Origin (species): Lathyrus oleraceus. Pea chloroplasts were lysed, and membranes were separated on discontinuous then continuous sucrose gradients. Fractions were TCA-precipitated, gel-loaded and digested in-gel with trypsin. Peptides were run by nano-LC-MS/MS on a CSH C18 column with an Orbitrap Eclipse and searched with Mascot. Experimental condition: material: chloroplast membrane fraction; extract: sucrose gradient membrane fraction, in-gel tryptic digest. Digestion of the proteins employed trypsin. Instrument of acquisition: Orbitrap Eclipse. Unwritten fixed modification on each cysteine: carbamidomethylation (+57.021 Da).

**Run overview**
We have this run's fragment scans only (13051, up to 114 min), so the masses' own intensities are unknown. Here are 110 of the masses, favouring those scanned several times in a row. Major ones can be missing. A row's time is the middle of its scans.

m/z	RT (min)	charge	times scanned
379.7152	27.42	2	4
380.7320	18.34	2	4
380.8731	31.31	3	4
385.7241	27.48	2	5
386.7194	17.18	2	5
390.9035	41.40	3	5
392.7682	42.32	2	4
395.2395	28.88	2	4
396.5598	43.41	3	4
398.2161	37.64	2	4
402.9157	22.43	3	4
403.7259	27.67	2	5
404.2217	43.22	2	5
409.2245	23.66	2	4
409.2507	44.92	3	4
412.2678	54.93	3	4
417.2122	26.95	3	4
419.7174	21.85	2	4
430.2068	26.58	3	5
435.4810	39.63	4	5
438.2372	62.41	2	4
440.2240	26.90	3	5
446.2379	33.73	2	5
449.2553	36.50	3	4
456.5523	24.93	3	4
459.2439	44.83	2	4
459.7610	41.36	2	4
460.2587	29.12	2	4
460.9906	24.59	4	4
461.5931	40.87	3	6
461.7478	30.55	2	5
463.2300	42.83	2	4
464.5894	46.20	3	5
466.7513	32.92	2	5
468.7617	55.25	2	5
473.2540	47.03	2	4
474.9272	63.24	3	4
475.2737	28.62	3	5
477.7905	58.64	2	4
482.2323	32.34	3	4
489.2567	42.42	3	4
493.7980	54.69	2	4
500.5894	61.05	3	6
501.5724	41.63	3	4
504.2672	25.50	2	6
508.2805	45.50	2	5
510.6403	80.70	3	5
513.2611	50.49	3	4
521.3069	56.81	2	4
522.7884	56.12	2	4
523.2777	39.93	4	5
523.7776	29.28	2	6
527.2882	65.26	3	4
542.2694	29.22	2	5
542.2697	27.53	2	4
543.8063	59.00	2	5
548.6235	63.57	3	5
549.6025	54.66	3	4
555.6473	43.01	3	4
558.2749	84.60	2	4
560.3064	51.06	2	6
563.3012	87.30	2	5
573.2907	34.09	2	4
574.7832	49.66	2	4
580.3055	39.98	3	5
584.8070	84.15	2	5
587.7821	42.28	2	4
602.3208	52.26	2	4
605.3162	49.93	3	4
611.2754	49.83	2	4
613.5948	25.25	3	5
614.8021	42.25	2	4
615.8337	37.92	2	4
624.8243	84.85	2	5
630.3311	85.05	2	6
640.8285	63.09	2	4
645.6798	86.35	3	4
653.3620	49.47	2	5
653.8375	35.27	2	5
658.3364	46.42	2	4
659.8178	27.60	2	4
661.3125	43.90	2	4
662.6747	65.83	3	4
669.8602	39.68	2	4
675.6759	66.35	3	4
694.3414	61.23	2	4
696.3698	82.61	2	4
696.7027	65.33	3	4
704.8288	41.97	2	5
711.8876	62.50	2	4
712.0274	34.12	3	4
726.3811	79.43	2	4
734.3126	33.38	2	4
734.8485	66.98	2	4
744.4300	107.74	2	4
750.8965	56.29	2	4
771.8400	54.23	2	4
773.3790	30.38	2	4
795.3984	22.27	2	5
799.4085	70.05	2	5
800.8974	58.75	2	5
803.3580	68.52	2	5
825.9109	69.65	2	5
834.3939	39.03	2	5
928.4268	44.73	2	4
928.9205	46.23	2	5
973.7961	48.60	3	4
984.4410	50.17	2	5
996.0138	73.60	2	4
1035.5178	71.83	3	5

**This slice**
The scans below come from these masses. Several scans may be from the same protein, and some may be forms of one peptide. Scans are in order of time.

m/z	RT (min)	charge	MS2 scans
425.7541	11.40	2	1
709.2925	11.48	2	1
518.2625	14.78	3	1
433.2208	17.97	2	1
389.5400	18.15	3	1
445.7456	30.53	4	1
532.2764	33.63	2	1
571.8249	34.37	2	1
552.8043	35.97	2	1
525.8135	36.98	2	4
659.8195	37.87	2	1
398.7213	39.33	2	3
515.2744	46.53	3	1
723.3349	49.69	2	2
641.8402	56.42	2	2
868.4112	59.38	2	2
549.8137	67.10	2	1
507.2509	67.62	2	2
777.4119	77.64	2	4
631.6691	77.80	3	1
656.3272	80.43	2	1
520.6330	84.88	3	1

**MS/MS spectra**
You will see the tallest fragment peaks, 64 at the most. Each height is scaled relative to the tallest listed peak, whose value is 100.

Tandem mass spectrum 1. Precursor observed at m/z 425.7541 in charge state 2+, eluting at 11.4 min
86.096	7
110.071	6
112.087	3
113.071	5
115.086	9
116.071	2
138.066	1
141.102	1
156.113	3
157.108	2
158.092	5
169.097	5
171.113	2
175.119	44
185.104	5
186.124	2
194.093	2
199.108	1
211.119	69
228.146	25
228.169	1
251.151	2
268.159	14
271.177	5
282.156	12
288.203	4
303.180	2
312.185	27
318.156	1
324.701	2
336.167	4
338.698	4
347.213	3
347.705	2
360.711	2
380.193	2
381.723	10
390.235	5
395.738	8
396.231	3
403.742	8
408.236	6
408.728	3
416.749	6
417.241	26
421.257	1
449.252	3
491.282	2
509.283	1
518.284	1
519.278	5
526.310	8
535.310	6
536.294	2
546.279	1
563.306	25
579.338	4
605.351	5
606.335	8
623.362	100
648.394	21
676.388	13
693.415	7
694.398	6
Ranking:
* ARPTHLR (prob. 0.99)
Protein: RRM domain-containing protein (KIW84_023984, A0A9D4YED9)
Assigned peaks: 86.096 = immonium L/I, 110.071 = immonium H, 112.087 = immonium R-NH3, 157.108 = y1-H2O+, 158.092 = y1-NH3+, 171.113 = internal-PT-CO, 175.119 = y1+, 199.108 = internal-PT, 211.119 = b2-NH3+, 228.146 = b2+, 251.151 = internal-HL, 271.177 = y2-NH3+, 282.156 = b5++, 288.203 = y2+, 303.180 = y5-H2O++, 312.185 = y5++, 318.156 = internal-PTH-H2O, 336.167 = internal-PTH, 338.698 = b6++, 381.723 = y6-NH3++, 390.235 = y6++, 408.236 = b4-H2O+, 416.749 = prec-H2O++, 417.241 = prec-NH3++, 449.252 = internal-PTHL, 509.283 = y4-NH3+, 526.310 = y4+, 535.310 = a5+, 546.279 = b5-NH3+, 563.306 = b5+, 605.351 = y5-H2O+, 606.335 = y5-NH3+, 623.362 = y5+, 648.394 = a6+, 676.388 = b6+

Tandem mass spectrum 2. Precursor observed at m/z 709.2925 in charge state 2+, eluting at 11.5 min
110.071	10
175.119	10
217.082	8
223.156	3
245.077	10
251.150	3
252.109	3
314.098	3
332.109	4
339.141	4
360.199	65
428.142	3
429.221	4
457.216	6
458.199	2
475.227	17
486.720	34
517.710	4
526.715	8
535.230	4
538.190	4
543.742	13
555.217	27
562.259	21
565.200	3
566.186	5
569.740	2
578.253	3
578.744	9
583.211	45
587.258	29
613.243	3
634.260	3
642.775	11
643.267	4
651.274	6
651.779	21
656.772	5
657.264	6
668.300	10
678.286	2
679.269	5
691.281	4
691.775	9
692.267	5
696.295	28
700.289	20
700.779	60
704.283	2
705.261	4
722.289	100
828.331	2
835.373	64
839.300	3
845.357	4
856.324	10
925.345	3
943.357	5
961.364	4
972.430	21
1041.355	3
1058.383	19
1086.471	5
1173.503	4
Ranking: none found
Some peaks fit a peptide that may have been co-isolated: DESNHICSNGQR (2+), giving 175.119 = y1+, 245.077 = b2+, 332.109 = b3+, 360.199 = y3+, 583.211 = b5+, 696.295 = b6+, 856.324 = b7+, 943.357 = b8+

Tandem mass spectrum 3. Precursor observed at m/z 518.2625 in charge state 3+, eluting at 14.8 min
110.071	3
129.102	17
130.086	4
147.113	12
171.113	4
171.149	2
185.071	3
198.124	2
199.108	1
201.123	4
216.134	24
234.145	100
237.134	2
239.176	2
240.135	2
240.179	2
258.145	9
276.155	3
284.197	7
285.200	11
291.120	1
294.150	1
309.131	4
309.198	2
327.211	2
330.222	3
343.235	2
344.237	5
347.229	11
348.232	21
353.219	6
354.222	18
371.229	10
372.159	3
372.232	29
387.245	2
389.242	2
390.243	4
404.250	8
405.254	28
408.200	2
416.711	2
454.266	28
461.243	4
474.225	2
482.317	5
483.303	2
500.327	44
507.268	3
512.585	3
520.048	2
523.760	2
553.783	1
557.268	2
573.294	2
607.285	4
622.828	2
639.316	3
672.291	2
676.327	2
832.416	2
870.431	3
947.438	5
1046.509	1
Ranking: no confident match
Some peaks fit a peptide that may have been co-isolated: NGHVVVNGVERDEK (3+), giving 147.113 = y1+, 276.155 = y2+, 309.131 = b3+, 408.200 = b4+, 507.268 = b5+, 676.327 = y5+, 832.416 = y7+

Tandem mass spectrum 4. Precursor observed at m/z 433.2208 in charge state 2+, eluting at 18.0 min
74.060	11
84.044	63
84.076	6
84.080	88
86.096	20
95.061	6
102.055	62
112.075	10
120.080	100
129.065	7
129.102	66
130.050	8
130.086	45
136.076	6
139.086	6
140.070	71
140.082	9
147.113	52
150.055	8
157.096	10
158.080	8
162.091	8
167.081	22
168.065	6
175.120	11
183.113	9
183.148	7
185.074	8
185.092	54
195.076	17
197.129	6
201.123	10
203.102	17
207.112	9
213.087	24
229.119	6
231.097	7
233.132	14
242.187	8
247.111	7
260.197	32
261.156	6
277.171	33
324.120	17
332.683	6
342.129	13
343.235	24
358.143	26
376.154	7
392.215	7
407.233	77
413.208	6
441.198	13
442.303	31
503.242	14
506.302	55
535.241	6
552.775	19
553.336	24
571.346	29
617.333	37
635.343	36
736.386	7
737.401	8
Ranking:
* ETEVM(ox)LK (prob. 0.99)
Protein: Uncharacterized protein (KIW84_057006, A0A9D5AHJ7)
Assigned peaks: 74.060 = immonium T, 84.044 = immonium E-H2O, 84.080 = immonium K-NH3, 86.096 = immonium L/I, 102.055 = a1+, 129.102 = y1-H2O+, 130.086 = y1-NH3+, 147.113 = y1+, 203.102 = a2+, 213.087 = b2-H2O+, 231.097 = b2+, 242.187 = y2-H2O+, 260.197 = y2+, 342.129 = b3-H2O+, 343.235 = y3-CH4SO+, 358.143 = internal-EVM(ox)-H2O, 376.154 = internal-EVM(ox), 407.233 = y3+, 441.198 = b4-H2O+, 442.303 = y4-CH4SO+, 506.302 = y4+, 571.346 = y5-CH4SO+, 617.333 = y5-H2O+, 635.343 = y5+, 736.386 = y6+

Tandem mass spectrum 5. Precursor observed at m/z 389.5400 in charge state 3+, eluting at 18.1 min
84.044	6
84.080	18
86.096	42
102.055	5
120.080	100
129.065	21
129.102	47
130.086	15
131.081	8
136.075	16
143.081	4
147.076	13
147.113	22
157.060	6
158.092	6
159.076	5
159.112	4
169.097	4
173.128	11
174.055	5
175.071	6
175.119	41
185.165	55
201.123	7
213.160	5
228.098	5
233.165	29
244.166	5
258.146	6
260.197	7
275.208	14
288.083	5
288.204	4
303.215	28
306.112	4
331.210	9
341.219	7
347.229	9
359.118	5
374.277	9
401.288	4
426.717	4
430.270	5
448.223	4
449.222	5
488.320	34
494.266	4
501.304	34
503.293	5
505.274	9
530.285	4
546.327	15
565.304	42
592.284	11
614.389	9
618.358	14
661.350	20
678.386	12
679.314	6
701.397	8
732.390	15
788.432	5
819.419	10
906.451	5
Ranking:
* FLSSADGDVKK (prob. 0.99)
Protein: Pentatricopeptide repeat-containing protein (KIW84_014756, A0A9D5BNI2)
Assigned peaks: 84.080 = immonium K-NH3, 86.096 = immonium L/I, 120.080 = immonium F, 129.102 = y1-H2O+, 130.086 = y1-NH3+, 147.113 = y1+, 233.165 = a2+, 275.208 = y2+, 288.083 = internal-DGD, 359.118 = internal-ADGD, 374.277 = y3+, 546.327 = y5+, 661.350 = y6+, 732.390 = y7+, 819.419 = y8+, 906.451 = y9+

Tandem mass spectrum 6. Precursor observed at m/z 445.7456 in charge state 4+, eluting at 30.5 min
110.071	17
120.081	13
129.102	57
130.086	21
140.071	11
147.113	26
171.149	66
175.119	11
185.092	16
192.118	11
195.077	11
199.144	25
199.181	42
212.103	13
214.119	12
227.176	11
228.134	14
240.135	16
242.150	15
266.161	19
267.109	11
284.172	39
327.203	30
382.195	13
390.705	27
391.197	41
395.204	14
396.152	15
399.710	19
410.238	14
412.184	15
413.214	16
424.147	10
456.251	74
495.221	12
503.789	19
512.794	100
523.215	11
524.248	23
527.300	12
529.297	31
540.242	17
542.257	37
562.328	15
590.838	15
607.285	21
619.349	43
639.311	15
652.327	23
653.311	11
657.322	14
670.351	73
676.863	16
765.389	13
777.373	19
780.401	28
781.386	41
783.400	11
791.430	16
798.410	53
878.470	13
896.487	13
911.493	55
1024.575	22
Ranking:
* VVQTDGGVLLQKEEHK (prob. 0.99)
Protein: Plastid-lipid-associated protein 8 (KIW84_060874, A0A9D4W436)
Assigned peaks: 110.071 = immonium H, 129.102 = y1-H2O+, 130.086 = y1-NH3+, 147.113 = y1+, 171.149 = a2+, 199.144 = b2+, 199.181 = internal-LL-CO, 214.119 = internal-GGV, 227.176 = internal-LL, 228.134 = internal-VQ, 242.150 = internal-LQ, 266.161 = y2-H2O+, 267.109 = internal-EH, 284.172 = y2+, 327.203 = b3+, 390.705 = y6-H2O++, 391.197 = y6-NH3++, 395.204 = y3-H2O+, 396.152 = internal-EEH, 399.710 = y6++, 410.238 = b4-H2O+, 413.214 = y3+, 456.251 = y7++, 503.789 = y8-H2O++, 512.794 = y8++, 524.248 = y4-H2O+, 542.257 = y4+, 562.328 = y9++, 590.838 = y10++, 619.349 = y11++, 639.311 = b7-H2O+, 657.322 = b7+, 670.351 = y5+, 676.863 = y12++, 780.401 = y6-H2O+, 781.386 = y6-NH3+, 798.410 = y6+, 911.493 = y7+, 1024.575 = y8+

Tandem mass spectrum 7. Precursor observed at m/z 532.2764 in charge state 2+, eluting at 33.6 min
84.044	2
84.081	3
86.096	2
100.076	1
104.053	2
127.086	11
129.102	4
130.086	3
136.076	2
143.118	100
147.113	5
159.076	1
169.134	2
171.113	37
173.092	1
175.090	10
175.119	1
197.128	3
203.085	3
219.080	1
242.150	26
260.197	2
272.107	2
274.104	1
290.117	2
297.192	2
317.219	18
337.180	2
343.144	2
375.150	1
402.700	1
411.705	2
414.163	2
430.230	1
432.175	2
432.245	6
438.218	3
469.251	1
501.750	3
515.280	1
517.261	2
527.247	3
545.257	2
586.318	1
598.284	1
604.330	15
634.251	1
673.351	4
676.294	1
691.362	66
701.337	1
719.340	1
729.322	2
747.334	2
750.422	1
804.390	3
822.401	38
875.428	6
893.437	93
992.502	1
Ranking:
* AVAMSATDGLK (prob. 0.99)
Protein: ATP synthase subunit beta, chloroplastic (atpB, P05037)
Assigned peaks: 84.081 = immonium K-NH3, 86.096 = immonium L/I, 104.053 = immonium M, 129.102 = y1-H2O+, 130.086 = y1-NH3+, 143.118 = a2+, 147.113 = y1+, 159.076 = internal-SA, 171.113 = b2+, 173.092 = internal-AT, 175.090 = internal-AM-CO, 203.085 = internal-AM, 219.080 = internal-MS, 242.150 = b3+, 260.197 = y2+, 272.107 = internal-AMS-H2O, 274.104 = internal-TDG, 290.117 = internal-AMS, 317.219 = y3+, 337.180 = y7-H2O++, 375.150 = internal-SATD, 402.700 = y8-H2O++, 411.705 = y8++, 432.245 = y4+, 438.218 = y9-H2O++, 515.280 = y5-H2O+, 586.318 = y6-H2O+, 604.330 = y6+, 673.351 = y7-H2O+, 691.362 = y7+, 719.340 = a8+, 729.322 = b8-H2O+, 747.334 = b8+, 804.390 = y8-H2O+, 822.401 = y8+, 875.428 = y9-H2O+, 893.437 = y9+, 992.502 = y10+

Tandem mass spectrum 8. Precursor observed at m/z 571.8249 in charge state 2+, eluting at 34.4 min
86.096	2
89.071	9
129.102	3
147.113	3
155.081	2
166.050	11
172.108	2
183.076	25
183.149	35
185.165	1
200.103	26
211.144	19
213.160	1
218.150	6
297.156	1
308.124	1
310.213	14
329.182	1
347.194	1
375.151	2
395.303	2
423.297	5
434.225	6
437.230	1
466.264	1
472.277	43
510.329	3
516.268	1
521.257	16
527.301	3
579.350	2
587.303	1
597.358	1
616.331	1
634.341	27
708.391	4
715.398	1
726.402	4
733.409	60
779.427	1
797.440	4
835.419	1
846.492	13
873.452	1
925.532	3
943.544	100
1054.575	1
Ranking:
* AQPIVLSSEAK (prob. 0.99)
Protein: Protein root UVB sensitive 1 (KIW84_024254, A0A9D5B7H6)
Assigned peaks: 86.096 = immonium L/I, 129.102 = y1-H2O+, 147.113 = y1+, 172.108 = a2+, 183.076 = b2-NH3+, 183.149 = internal-PI-CO, 185.165 = internal-IV-CO, 200.103 = b2+, 211.144 = internal-PI, 213.160 = internal-IV, 218.150 = y2+, 297.156 = b3+, 310.213 = internal-PIV, 329.182 = y3-H2O+, 347.194 = y3+, 375.151 = internal-SSEA, 423.297 = internal-PIVL, 434.225 = y4+, 472.277 = y9++, 510.329 = internal-PIVLS, 521.257 = y5+, 527.301 = y10-H2O++, 597.358 = internal-PIVLSS, 616.331 = y6-H2O+, 634.341 = y6+, 715.398 = y7-H2O+, 733.409 = y7+, 779.427 = b8-NH3+, 846.492 = y8+, 925.532 = y9-H2O+, 943.544 = y9+, 1054.575 = y10-NH3+

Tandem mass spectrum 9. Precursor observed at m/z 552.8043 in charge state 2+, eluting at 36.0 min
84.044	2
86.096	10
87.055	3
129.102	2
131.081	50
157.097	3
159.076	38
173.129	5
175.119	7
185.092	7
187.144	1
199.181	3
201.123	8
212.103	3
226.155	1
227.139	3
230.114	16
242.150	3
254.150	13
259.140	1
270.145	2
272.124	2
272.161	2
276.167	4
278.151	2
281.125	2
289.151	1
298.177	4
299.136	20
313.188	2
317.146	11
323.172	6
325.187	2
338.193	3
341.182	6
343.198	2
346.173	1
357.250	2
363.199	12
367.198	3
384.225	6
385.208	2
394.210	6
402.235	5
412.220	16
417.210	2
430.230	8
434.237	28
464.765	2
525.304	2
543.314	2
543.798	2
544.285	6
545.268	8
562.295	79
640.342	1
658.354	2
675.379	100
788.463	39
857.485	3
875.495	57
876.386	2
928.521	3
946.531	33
Ranking:
* SAASLIQASTR (prob. 0.99)
Protein: Protein root UVB sensitive 1 (KIW84_024254, A0A9D5B7H6)
Assigned peaks: 84.044 = immonium Q-NH3, 86.096 = immonium L/I, 131.081 = a2+, 159.076 = b2+, 173.129 = internal-SL-CO, 175.119 = y1+, 201.123 = internal-SL, 212.103 = b3-H2O+, 230.114 = b3+, 242.150 = internal-IQ, 254.150 = internal-ASL-H2O, 259.140 = y2-NH3+, 272.161 = internal-ASL, 276.167 = y2+, 289.151 = a4+, 299.136 = b4-H2O+, 313.188 = internal-IQA, 317.146 = b4+, 338.193 = y6++, 343.198 = internal-AASL, 346.173 = y3-NH3+, 363.199 = y3+, 402.235 = a5+, 412.220 = b5-H2O+, 417.210 = y4-NH3+, 430.230 = b5+, 434.237 = y4+, 464.765 = y9-H2O++, 525.304 = b6-H2O+, 543.314 = b6+, 543.798 = prec-H2O++, 545.268 = y5-NH3+, 562.295 = y5+, 658.354 = y6-NH3+, 675.379 = y6+, 788.463 = y7+, 857.485 = y8-H2O+, 875.495 = y8+, 928.521 = y9-H2O+, 946.531 = y9+

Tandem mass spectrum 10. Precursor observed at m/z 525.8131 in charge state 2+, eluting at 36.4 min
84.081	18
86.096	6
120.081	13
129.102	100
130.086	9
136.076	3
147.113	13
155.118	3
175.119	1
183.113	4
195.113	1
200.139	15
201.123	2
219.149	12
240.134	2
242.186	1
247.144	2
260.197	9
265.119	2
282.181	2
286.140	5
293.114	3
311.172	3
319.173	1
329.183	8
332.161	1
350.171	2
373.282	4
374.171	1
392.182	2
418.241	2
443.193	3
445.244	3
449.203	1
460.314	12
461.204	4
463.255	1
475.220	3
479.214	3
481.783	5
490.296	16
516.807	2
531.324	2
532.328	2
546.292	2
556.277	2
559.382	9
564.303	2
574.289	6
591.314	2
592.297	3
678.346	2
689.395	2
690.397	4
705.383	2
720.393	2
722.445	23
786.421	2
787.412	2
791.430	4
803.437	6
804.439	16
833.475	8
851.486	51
Ranking:
* AKEYVSLLK (prob. 0.99)
Protein: Photosystem I reaction center subunit V, chloroplastic (KIW84_056487, A0A9D4WYF2)
Assigned peaks: 84.081 = immonium K-NH3, 86.096 = immonium L/I, 129.102 = y1-H2O+, 130.086 = y1-NH3+, 136.076 = immonium Y, 147.113 = y1+, 183.113 = b2-NH3+, 200.139 = b2+, 201.123 = internal-SL, 242.186 = y2-H2O+, 260.197 = y2+, 265.119 = internal-EY-CO, 293.114 = internal-EY, 311.172 = b3-H2O+, 329.183 = b3+, 332.161 = internal-YVS-H2O, 350.171 = internal-YVS, 373.282 = y3+, 374.171 = internal-EYV-H2O, 392.182 = internal-EYV, 460.314 = y4+, 463.255 = internal-YVSL, 475.220 = b4-NH3+, 479.214 = internal-EYVS, 481.783 = y8-NH3++, 490.296 = y8++, 516.807 = prec-H2O++, 559.382 = y5+, 574.289 = b5-NH3+, 591.314 = b5+, 678.346 = b6+, 722.445 = y6+, 791.430 = b7+, 833.475 = y7-H2O+, 851.486 = y7+

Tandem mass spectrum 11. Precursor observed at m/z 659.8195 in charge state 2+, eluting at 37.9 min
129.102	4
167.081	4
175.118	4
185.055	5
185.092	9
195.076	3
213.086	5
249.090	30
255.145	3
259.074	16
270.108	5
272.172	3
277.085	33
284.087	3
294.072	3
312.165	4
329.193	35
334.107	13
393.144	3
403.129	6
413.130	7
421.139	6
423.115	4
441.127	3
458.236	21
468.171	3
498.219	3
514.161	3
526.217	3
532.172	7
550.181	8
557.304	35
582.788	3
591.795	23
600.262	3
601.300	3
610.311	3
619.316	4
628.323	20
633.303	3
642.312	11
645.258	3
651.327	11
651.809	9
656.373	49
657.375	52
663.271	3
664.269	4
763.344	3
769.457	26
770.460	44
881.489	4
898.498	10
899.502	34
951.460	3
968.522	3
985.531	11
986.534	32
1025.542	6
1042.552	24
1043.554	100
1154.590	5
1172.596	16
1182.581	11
Ranking:
* M(ox)EGSEIVVEGPR (prob. 0.99)
Protein: PGR5-like protein 1A (KIW84_042086, A0A9D4XBN5)
Assigned peaks: 175.118 = y1+, 213.086 = b2-CH4SO+, 249.090 = a2+, 255.145 = y2-NH3+, 259.074 = b2-H2O+, 270.108 = b3-CH4SO+, 272.172 = y2+, 277.085 = b2+, 312.165 = y3-NH3+, 329.193 = y3+, 334.107 = b3+, 393.144 = a4+, 403.129 = b4-H2O+, 421.139 = b4+, 458.236 = y4+, 532.172 = b5-H2O+, 550.181 = b5+, 557.304 = y5+, 645.258 = b6-H2O+, 656.373 = y6+, 663.271 = b6+, 769.457 = y7+, 898.498 = y8+, 985.531 = y9+, 1042.552 = y10+

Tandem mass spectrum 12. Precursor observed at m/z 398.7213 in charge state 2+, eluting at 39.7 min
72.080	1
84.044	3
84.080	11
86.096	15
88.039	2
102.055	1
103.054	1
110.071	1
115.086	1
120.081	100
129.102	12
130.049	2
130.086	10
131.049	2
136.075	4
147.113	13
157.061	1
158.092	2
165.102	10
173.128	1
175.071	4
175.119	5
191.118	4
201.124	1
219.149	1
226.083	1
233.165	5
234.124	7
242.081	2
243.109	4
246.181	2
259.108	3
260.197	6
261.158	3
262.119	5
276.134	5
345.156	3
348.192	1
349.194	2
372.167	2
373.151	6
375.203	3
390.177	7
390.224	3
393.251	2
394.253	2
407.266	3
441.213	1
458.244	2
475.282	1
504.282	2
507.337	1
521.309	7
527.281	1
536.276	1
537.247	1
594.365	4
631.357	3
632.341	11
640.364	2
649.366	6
Ranking:
* FIFANGK (prob. 0.75)
Protein: Probable glucan 1,3-alpha-glucosidase (KIW84_051910, A0A9D5AGN1), if the peptide is right
Assigned peaks: 84.080 = immonium K-NH3, 86.096 = immonium L/I, 120.081 = immonium F, 129.102 = y1-H2O+, 130.086 = y1-NH3+, 147.113 = y1+, 233.165 = a2+, 243.109 = internal-ANG, 261.158 = b2+, 390.177 = internal-FANG, 390.224 = b3-H2O+, 536.276 = y5+, 632.341 = y6-NH3+, 649.366 = y6+

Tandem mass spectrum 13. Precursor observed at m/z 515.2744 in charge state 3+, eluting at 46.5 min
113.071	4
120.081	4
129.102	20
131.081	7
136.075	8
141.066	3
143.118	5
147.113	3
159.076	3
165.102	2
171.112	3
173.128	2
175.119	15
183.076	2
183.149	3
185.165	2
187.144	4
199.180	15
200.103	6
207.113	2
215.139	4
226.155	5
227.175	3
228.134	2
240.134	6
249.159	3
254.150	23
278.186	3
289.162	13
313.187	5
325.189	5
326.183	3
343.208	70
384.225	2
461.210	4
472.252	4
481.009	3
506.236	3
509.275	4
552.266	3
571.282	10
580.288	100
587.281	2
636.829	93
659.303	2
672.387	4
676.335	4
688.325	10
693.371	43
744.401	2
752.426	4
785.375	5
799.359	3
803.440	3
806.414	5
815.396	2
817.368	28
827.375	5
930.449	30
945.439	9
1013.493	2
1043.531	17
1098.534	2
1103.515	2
Ranking:
* GTLIESSLREDPAR (prob. 0.99)
Protein: PsbP domain-containing protein 7 (KIW84_064069, A0A9D4WB77)
Assigned peaks: 131.081 = a2+, 141.066 = b2-H2O+, 159.076 = b2+, 175.119 = y1+, 187.144 = internal-TL-CO, 199.180 = internal-LI-CO, 215.139 = internal-TL, 227.175 = internal-LI, 254.150 = b3-H2O+, 326.183 = y3-NH3+, 343.208 = y3+, 472.252 = y8++, 509.275 = prec-H2O+++, 571.282 = y10-H2O++, 580.288 = y10++, 587.281 = y5+, 636.829 = y11++, 693.371 = y12++, 1013.493 = y9-NH3+

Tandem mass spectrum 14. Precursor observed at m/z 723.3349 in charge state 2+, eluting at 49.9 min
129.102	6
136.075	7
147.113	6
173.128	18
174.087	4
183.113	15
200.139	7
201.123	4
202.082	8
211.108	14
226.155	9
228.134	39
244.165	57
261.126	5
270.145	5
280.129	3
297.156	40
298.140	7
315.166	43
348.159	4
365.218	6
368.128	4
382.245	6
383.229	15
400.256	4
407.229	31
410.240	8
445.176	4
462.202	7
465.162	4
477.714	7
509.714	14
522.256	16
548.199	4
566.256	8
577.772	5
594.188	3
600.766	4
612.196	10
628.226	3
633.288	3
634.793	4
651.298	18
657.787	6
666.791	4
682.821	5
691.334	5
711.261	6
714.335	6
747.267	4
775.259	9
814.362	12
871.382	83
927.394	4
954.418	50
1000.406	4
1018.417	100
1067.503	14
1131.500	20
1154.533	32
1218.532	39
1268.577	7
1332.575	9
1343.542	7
Ranking:
* INSIM(ox)GYEDYPK (prob. 0.99)
Protein: 50S ribosomal protein L21, chloroplastic (KIW84_065065, A0A9D4WEE1)
Assigned peaks: 129.102 = y1-H2O+, 136.075 = immonium Y, 147.113 = y1+, 173.128 = internal-SI-CO, 174.087 = internal-NS-CO, 183.113 = internal-SI-H2O, 200.139 = a2+, 201.123 = internal-SI, 202.082 = internal-NS, 211.108 = b2-NH3+, 226.155 = y2-H2O+, 228.134 = b2+, 244.165 = y2+, 261.126 = internal-IM(ox), 297.156 = b3-H2O+, 298.140 = b3-NH3+, 315.166 = b3+, 348.159 = internal-SIM(ox), 368.128 = internal-M(ox)GY, 407.229 = y3+, 410.240 = b4-H2O+, 462.202 = internal-NSIM(ox), 465.162 = internal-GYED, 477.714 = y8-CH4SO++, 509.714 = y8++, 522.256 = y4+, 566.256 = y9++, 600.766 = y10-H2O++, 633.288 = y5-H2O+, 634.793 = y11-CH4SO++, 651.298 = y5+, 657.787 = y11-H2O++, 666.791 = y11++, 691.334 = prec-CH4SO++, 714.335 = prec-H2O++, 814.362 = y6+, 871.382 = y7+, 954.418 = y8-CH4SO+, 1000.406 = y8-H2O+, 1018.417 = y8+, 1067.503 = y9-CH4SO+, 1131.500 = y9+, 1154.533 = y10-CH4SO+, 1218.532 = y10+, 1268.577 = y11-CH4SO+, 1332.575 = y11+

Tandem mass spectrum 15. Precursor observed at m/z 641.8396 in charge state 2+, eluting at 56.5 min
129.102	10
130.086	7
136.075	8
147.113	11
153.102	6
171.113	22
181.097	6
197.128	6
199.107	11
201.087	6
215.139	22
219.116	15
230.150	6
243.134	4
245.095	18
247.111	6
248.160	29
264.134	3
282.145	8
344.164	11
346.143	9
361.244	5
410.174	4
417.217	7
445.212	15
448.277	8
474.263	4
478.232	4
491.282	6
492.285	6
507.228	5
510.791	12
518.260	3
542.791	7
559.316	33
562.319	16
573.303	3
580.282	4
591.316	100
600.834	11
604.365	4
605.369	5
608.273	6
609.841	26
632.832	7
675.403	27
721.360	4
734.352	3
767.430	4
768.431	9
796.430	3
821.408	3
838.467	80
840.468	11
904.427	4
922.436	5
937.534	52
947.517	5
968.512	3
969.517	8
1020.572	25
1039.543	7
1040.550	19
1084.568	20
Ranking:
* TPM(ox)VYLNSITK (prob. 0.99)
Protein: Cysteine synthase (KIW84_073094, A0A9D4VMZ2)
Assigned peaks: 129.102 = y1-H2O+, 130.086 = y1-NH3+, 136.075 = immonium Y, 147.113 = y1+, 171.113 = a2+, 181.097 = b2-H2O+, 197.128 = internal-IT-H2O, 199.107 = b2+, 215.139 = internal-IT, 219.116 = internal-M(ox)V-CO, 230.150 = y2-H2O+, 245.095 = internal-PM(ox), 247.111 = internal-M(ox)V, 248.160 = y2+, 282.145 = b3-CH4SO+, 344.164 = internal-PM(ox)V, 346.143 = b3+, 361.244 = y3+, 410.174 = internal-M(ox)VY, 417.217 = a4+, 445.212 = b4+, 448.277 = y4+, 478.232 = internal-YLNS, 507.228 = internal-PM(ox)VY, 510.791 = y9-CH4SO++, 542.791 = y9++, 559.316 = y10-CH4SO++, 562.319 = y5+, 580.282 = a5+, 591.316 = y10++, 608.273 = b5+, 609.841 = prec-CH4SO++, 632.832 = prec-H2O++, 675.403 = y6+, 721.360 = b6+, 734.352 = internal-PM(ox)VYLN, 838.467 = y7+, 904.427 = b8-H2O+, 922.436 = b8+, 937.534 = y8+, 1020.572 = y9-CH4SO+, 1084.568 = y9+

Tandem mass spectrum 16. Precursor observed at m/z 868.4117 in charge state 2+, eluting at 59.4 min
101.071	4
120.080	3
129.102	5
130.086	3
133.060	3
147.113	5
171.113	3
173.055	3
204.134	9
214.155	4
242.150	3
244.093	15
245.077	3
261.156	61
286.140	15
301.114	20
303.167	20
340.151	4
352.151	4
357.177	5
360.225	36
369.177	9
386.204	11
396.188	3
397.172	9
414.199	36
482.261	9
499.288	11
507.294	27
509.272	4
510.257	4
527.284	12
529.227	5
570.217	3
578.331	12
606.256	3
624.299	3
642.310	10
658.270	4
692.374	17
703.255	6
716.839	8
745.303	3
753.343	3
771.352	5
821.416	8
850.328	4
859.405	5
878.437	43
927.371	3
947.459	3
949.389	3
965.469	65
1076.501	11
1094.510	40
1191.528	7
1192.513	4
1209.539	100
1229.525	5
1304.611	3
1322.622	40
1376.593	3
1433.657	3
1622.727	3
Ranking:
* IGDQLDESGENAFVGGK (prob. 0.99)
Protein: DUF3119 family protein (KIW84_041343, A0A9D4X9G4)
Assigned peaks: 101.071 = immonium Q, 120.080 = immonium F, 129.102 = y1-H2O+, 130.086 = y1-NH3+, 147.113 = y1+, 171.113 = b2+, 173.055 = internal-GD, 204.134 = y2+, 214.155 = internal-QL-CO, 242.150 = internal-QL, 244.093 = internal-DQ, 245.077 = internal-DE, 261.156 = y3+, 286.140 = b3+, 301.114 = internal-GDQ, 357.177 = internal-DQL, 360.225 = y4+, 386.204 = a4+, 396.188 = b4-H2O+, 397.172 = b4-NH3+, 414.199 = b4+, 499.288 = a5+, 507.294 = y5+, 509.272 = b5-H2O+, 510.257 = b5-NH3+, 527.284 = b5+, 578.331 = y6+, 624.299 = b6-H2O+, 642.310 = b6+, 692.374 = y7+, 716.839 = y14-H2O++, 753.343 = b7-H2O+, 771.352 = b7+, 821.416 = y8+, 859.405 = prec-H2O++, 878.437 = y9+, 947.459 = y10-H2O+, 965.469 = y10+, 1076.501 = y11-H2O+, 1094.510 = y11+, 1191.528 = y12-H2O+, 1192.513 = y12-NH3+, 1209.539 = y12+, 1229.525 = b12+, 1304.611 = y13-H2O+, 1322.622 = y13+, 1376.593 = b13+, 1433.657 = y14-NH3+, 1622.727 = y16+

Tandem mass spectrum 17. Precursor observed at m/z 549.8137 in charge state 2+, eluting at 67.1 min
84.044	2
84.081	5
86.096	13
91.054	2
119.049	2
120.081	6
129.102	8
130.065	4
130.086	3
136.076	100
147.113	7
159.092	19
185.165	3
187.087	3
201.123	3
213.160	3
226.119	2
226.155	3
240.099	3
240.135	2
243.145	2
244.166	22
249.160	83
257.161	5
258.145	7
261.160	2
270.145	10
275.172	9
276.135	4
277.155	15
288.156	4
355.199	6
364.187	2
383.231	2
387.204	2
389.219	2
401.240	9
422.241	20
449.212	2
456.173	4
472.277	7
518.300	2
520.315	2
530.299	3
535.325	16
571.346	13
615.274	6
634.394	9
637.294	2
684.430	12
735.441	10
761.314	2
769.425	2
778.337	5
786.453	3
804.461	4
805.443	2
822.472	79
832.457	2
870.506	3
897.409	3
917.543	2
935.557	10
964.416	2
Ranking:
* YLSTVLFQK (prob. 0.99)
Protein: Cysteine synthase (KIW84_073094, A0A9D4VMZ2)
Assigned peaks: 84.044 = immonium Q-NH3, 84.081 = immonium K-NH3, 86.096 = immonium L/I, 120.081 = immonium F, 129.102 = y1-H2O+, 130.086 = y1-NH3+, 136.076 = immonium Y, 147.113 = y1+, 185.165 = internal-VL-CO, 201.123 = internal-LS, 213.160 = internal-VL, 249.160 = a2+, 257.161 = y2-H2O+, 258.145 = y2-NH3+, 261.160 = internal-LF, 270.145 = internal-STV-H2O, 275.172 = y2+, 276.135 = internal-FQ, 277.155 = b2+, 288.156 = internal-STV, 364.187 = b3+, 389.219 = internal-LFQ, 401.240 = internal-LSTV, 422.241 = y3+, 518.300 = y4-NH3+, 535.325 = y4+, 634.394 = y5+, 735.441 = y6+, 804.461 = y7-H2O+, 805.443 = y7-NH3+, 822.472 = y7+, 917.543 = y8-H2O+, 935.557 = y8+
Another precursor seems to contribute: NKEQDYWLVVEPK (3+), giving 243.145 = b2+, 244.166 = y2+, 472.277 = y4+, 571.346 = y5+, 615.274 = b5+, 684.430 = y6+, 778.337 = b6+, 870.506 = y7+, 964.416 = b7+

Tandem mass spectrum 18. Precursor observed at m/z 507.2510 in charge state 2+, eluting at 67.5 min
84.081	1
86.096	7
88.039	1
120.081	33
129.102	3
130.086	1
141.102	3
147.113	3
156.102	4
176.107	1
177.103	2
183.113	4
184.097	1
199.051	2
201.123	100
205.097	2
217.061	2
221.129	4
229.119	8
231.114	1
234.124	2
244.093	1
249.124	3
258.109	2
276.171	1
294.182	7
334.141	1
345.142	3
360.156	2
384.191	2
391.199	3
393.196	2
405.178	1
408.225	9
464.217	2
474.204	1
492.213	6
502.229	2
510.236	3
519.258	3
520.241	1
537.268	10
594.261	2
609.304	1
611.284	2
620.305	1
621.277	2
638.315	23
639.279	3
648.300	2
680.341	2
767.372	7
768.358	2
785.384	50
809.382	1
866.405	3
Ranking:
* DIFTENFK (prob. 0.99)
Protein: RRM domain-containing protein (KIW84_023984, A0A9D4YED9)
Assigned peaks: 84.081 = immonium K-NH3, 86.096 = immonium L/I, 88.039 = a1+, 120.081 = immonium F, 129.102 = y1-H2O+, 130.086 = y1-NH3+, 147.113 = y1+, 201.123 = a2+, 221.129 = internal-FT-CO, 229.119 = b2+, 231.114 = internal-FT-H2O, 244.093 = internal-EN, 249.124 = internal-FT, 276.171 = y2-H2O+, 294.182 = y2+, 345.142 = internal-TEN, 384.191 = y6-H2O++, 391.199 = y3-NH3+, 393.196 = y6++, 408.225 = y3+, 492.213 = internal-FTEN, 519.258 = y4-H2O+, 520.241 = y4-NH3+, 537.268 = y4+, 620.305 = y5-H2O+, 638.315 = y5+, 767.372 = y6-H2O+, 768.358 = y6-NH3+, 785.384 = y6+

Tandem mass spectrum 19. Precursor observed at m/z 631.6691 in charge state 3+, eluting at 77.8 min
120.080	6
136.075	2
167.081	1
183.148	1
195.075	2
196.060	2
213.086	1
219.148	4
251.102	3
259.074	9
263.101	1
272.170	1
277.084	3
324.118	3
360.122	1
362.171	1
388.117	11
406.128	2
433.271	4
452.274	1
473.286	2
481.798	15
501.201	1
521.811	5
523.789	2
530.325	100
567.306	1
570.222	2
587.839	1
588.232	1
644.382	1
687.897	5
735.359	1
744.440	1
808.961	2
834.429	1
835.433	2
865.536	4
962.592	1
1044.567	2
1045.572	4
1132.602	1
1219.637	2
Ranking:
* EM(ox)ELSLDPPPLNLRPR (prob. 0.99)
Protein: PsbP domain-containing protein 7 (KIW84_064069, A0A9D4WB77)
Assigned peaks: 213.086 = b2-CH4SO+, 259.074 = b2-H2O+, 272.170 = y2+, 277.084 = b2+, 388.117 = b3-H2O+, 406.128 = b3+, 433.271 = y7++, 473.286 = y8-NH3++, 481.798 = y8++, 501.201 = b4-H2O+, 521.811 = y9-NH3++, 530.325 = y9++, 587.839 = y10++, 588.232 = b5-H2O+, 644.382 = y11++, 687.897 = y12++, 744.440 = y13++, 808.961 = y14++, 865.536 = y7+, 962.592 = y8+
Another precursor seems to contribute: VFDYFSSPIVEDSTKR (3+), giving 362.171 = b3+, 735.359 = y6+, 834.429 = y7+, 1044.567 = y9+

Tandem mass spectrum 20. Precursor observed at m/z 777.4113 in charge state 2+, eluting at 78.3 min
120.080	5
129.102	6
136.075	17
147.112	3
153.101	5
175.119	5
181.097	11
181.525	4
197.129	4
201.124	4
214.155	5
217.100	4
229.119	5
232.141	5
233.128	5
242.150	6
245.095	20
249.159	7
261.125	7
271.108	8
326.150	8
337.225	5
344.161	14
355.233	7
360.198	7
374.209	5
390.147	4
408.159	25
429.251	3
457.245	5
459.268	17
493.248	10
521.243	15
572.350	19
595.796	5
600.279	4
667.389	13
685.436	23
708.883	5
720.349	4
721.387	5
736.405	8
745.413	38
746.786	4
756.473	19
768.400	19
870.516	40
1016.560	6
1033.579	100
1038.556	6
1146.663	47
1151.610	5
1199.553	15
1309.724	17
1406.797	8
Ranking:
* M(ox)PYIYNALIVQGR (prob. 0.99)
Protein: ATP synthase subunit beta, chloroplastic (atpB, P05037)
Assigned peaks: 136.075 = immonium Y, 175.119 = y1+, 181.097 = b2-CH4SO+, 217.100 = a2+, 232.141 = y2+, 233.128 = internal-PY-CO, 245.095 = b2+, 261.125 = internal-PY, 344.161 = b3-CH4SO+, 360.198 = y3+, 374.209 = internal-PYI, 390.147 = b3-H2O+, 408.159 = b3+, 457.245 = b4-CH4SO+, 459.268 = y4+, 493.248 = a4+, 521.243 = b4+, 572.350 = y5+, 685.436 = y6+, 745.413 = prec-CH4SO++, 756.473 = y7+, 768.400 = prec-H2O++, 870.516 = y8+, 1016.560 = y9-NH3+, 1033.579 = y9+, 1146.663 = y10+, 1309.724 = y11+

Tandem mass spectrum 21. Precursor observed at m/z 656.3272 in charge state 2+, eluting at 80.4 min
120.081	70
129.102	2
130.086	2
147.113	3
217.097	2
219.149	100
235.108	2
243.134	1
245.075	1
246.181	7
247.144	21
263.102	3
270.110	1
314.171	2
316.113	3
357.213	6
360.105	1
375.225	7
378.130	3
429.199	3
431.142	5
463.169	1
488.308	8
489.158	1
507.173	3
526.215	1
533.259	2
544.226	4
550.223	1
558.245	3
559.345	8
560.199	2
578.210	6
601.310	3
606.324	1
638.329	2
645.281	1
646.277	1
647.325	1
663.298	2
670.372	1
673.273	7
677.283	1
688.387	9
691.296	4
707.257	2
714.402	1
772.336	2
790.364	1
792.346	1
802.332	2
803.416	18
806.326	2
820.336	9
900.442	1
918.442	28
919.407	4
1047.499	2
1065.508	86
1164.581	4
Ranking:
* FVFDDEALEVK (prob. 0.99)
Protein: DUF3119 family protein (KIW84_041343, A0A9D4X9G4)
Assigned peaks: 120.081 = immonium F, 129.102 = y1-H2O+, 130.086 = y1-NH3+, 147.113 = y1+, 219.149 = a2+, 235.108 = internal-FD-CO, 243.134 = internal-LE, 245.075 = internal-DE, 246.181 = y2+, 247.144 = b2+, 263.102 = internal-FD, 314.171 = internal-EAL, 316.113 = internal-DEA, 357.213 = y3-H2O+, 360.105 = internal-DDE, 375.225 = y3+, 378.130 = internal-FDD, 429.199 = internal-DEAL, 431.142 = internal-DDEA, 488.308 = y4+, 507.173 = internal-FDDE, 533.259 = y9++, 559.345 = y5+, 647.325 = prec-H2O++, 670.372 = y6-H2O+, 688.387 = y6+, 803.416 = y7+, 918.442 = y8+, 1047.499 = y9-H2O+, 1065.508 = y9+, 1164.581 = y10+

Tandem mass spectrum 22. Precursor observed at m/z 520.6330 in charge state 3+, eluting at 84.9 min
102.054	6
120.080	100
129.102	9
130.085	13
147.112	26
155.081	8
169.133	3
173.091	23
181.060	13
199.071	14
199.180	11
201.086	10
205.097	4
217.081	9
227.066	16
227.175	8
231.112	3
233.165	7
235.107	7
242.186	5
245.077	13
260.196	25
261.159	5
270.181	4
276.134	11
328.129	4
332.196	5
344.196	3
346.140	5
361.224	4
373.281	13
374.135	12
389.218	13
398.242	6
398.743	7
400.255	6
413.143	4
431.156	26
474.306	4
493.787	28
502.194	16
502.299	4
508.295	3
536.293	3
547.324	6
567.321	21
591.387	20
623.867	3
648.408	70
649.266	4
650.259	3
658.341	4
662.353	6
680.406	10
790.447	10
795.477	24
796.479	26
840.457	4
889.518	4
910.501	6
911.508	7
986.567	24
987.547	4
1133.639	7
Ranking:
* AELIFPVKDFPGVK (prob. 0.99)
Protein: Epimerase protein SDR39U1 chloroplastic (KIW84_074170, A0A9D4ZWI0)
Assigned peaks: 102.054 = immonium E, 120.080 = immonium F, 129.102 = y1-H2O+, 130.085 = y1-NH3+, 147.112 = y1+, 173.091 = a2+, 201.086 = b2+, 344.196 = internal-FPV, 400.255 = y4+, 493.787 = y9++, 547.324 = y5+, 567.321 = y10++, 623.867 = y11++, 662.353 = y6+, 680.406 = y12++, 790.447 = y7+, 889.518 = y8+, 986.567 = y9+, 1133.639 = y10+

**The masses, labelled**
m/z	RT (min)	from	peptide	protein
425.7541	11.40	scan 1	ARPTHLR	RRM domain-containing protein (A0A9D4YED9)
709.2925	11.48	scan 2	unlabelled	-
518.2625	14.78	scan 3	unlabelled	-
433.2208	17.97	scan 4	ETEVM(ox)LK	Uncharacterized protein (A0A9D5AHJ7)
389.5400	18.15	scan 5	FLSSADGDVKK	Pentatricopeptide repeat-containing protein (A0A9D5BNI2)
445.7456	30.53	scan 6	VVQTDGGVLLQKEEHK	Plastid-lipid-associated protein 8 (A0A9D4W436)
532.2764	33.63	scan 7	AVAMSATDGLK	atpB
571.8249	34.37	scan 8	AQPIVLSSEAK	Protein root UVB sensitive 1 (A0A9D5B7H6)
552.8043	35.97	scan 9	SAASLIQASTR	Protein root UVB sensitive 1 (A0A9D5B7H6)
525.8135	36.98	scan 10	AKEYVSLLK	Photosystem I reaction center subunit V, chloroplastic (A0A9D4WYF2)
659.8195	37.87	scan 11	M(ox)EGSEIVVEGPR	PGR5-like protein 1A (A0A9D4XBN5)
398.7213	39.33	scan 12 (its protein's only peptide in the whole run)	FIFANGK (uncertain)	Probable glucan 1,3-alpha-glucosidase (A0A9D5AGN1), if the peptide is right (rests on one peptide)
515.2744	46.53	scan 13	GTLIESSLREDPAR	PsbP domain-containing protein 7 (A0A9D4WB77)
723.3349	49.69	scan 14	INSIM(ox)GYEDYPK	50S ribosomal protein L21, chloroplastic (A0A9D4WEE1)
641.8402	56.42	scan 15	TPM(ox)VYLNSITK	Cysteine synthase (A0A9D4VMZ2)
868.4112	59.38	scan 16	IGDQLDESGENAFVGGK	DUF3119 family protein (A0A9D4X9G4)
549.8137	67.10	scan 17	YLSTVLFQK	Cysteine synthase (A0A9D4VMZ2)
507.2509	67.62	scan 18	DIFTENFK	RRM domain-containing protein (A0A9D4YED9)
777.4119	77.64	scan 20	M(ox)PYIYNALIVQGR	atpB
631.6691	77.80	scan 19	EM(ox)ELSLDPPPLNLRPR	PsbP domain-containing protein 7 (A0A9D4WB77)
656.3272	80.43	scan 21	FVFDDEALEVK	DUF3119 family protein (A0A9D4X9G4)
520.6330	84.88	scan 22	AELIFPVKDFPGVK	Epimerase protein SDR39U1 chloroplastic (A0A9D4ZWI0)

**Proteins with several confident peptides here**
- Scans 1 and 18: 2 peptides of RRM domain-containing protein (KIW84_023984, A0A9D4YED9). These scans cover residues 195-209 of its 305 residues.
- Scans 7 and 20: 2 peptides of ATP synthase subunit beta, chloroplastic (atpB, P05037). These scans cover residues 40-52 and 76-86 of its 491 residues.
- Scans 8 and 9: 2 peptides of Protein root UVB sensitive 1 (KIW84_024254, A0A9D5B7H6). These scans cover residues 314-324 and 445-455 of its 592 residues.
- Scans 13 and 19: 2 peptides of PsbP domain-containing protein 7 (KIW84_064069, A0A9D4WB77). These scans cover residues 130-145 and 207-220 of its 281 residues.
- Scans 15 and 17: 2 peptides of Cysteine synthase (KIW84_073094, A0A9D4VMZ2). These scans cover residues 79-89 and 365-373 of its 385 residues.
- Scans 16 and 21: 2 peptides of DUF3119 family protein (KIW84_041343, A0A9D4X9G4). These scans cover residues 129-156 of its 222 residues.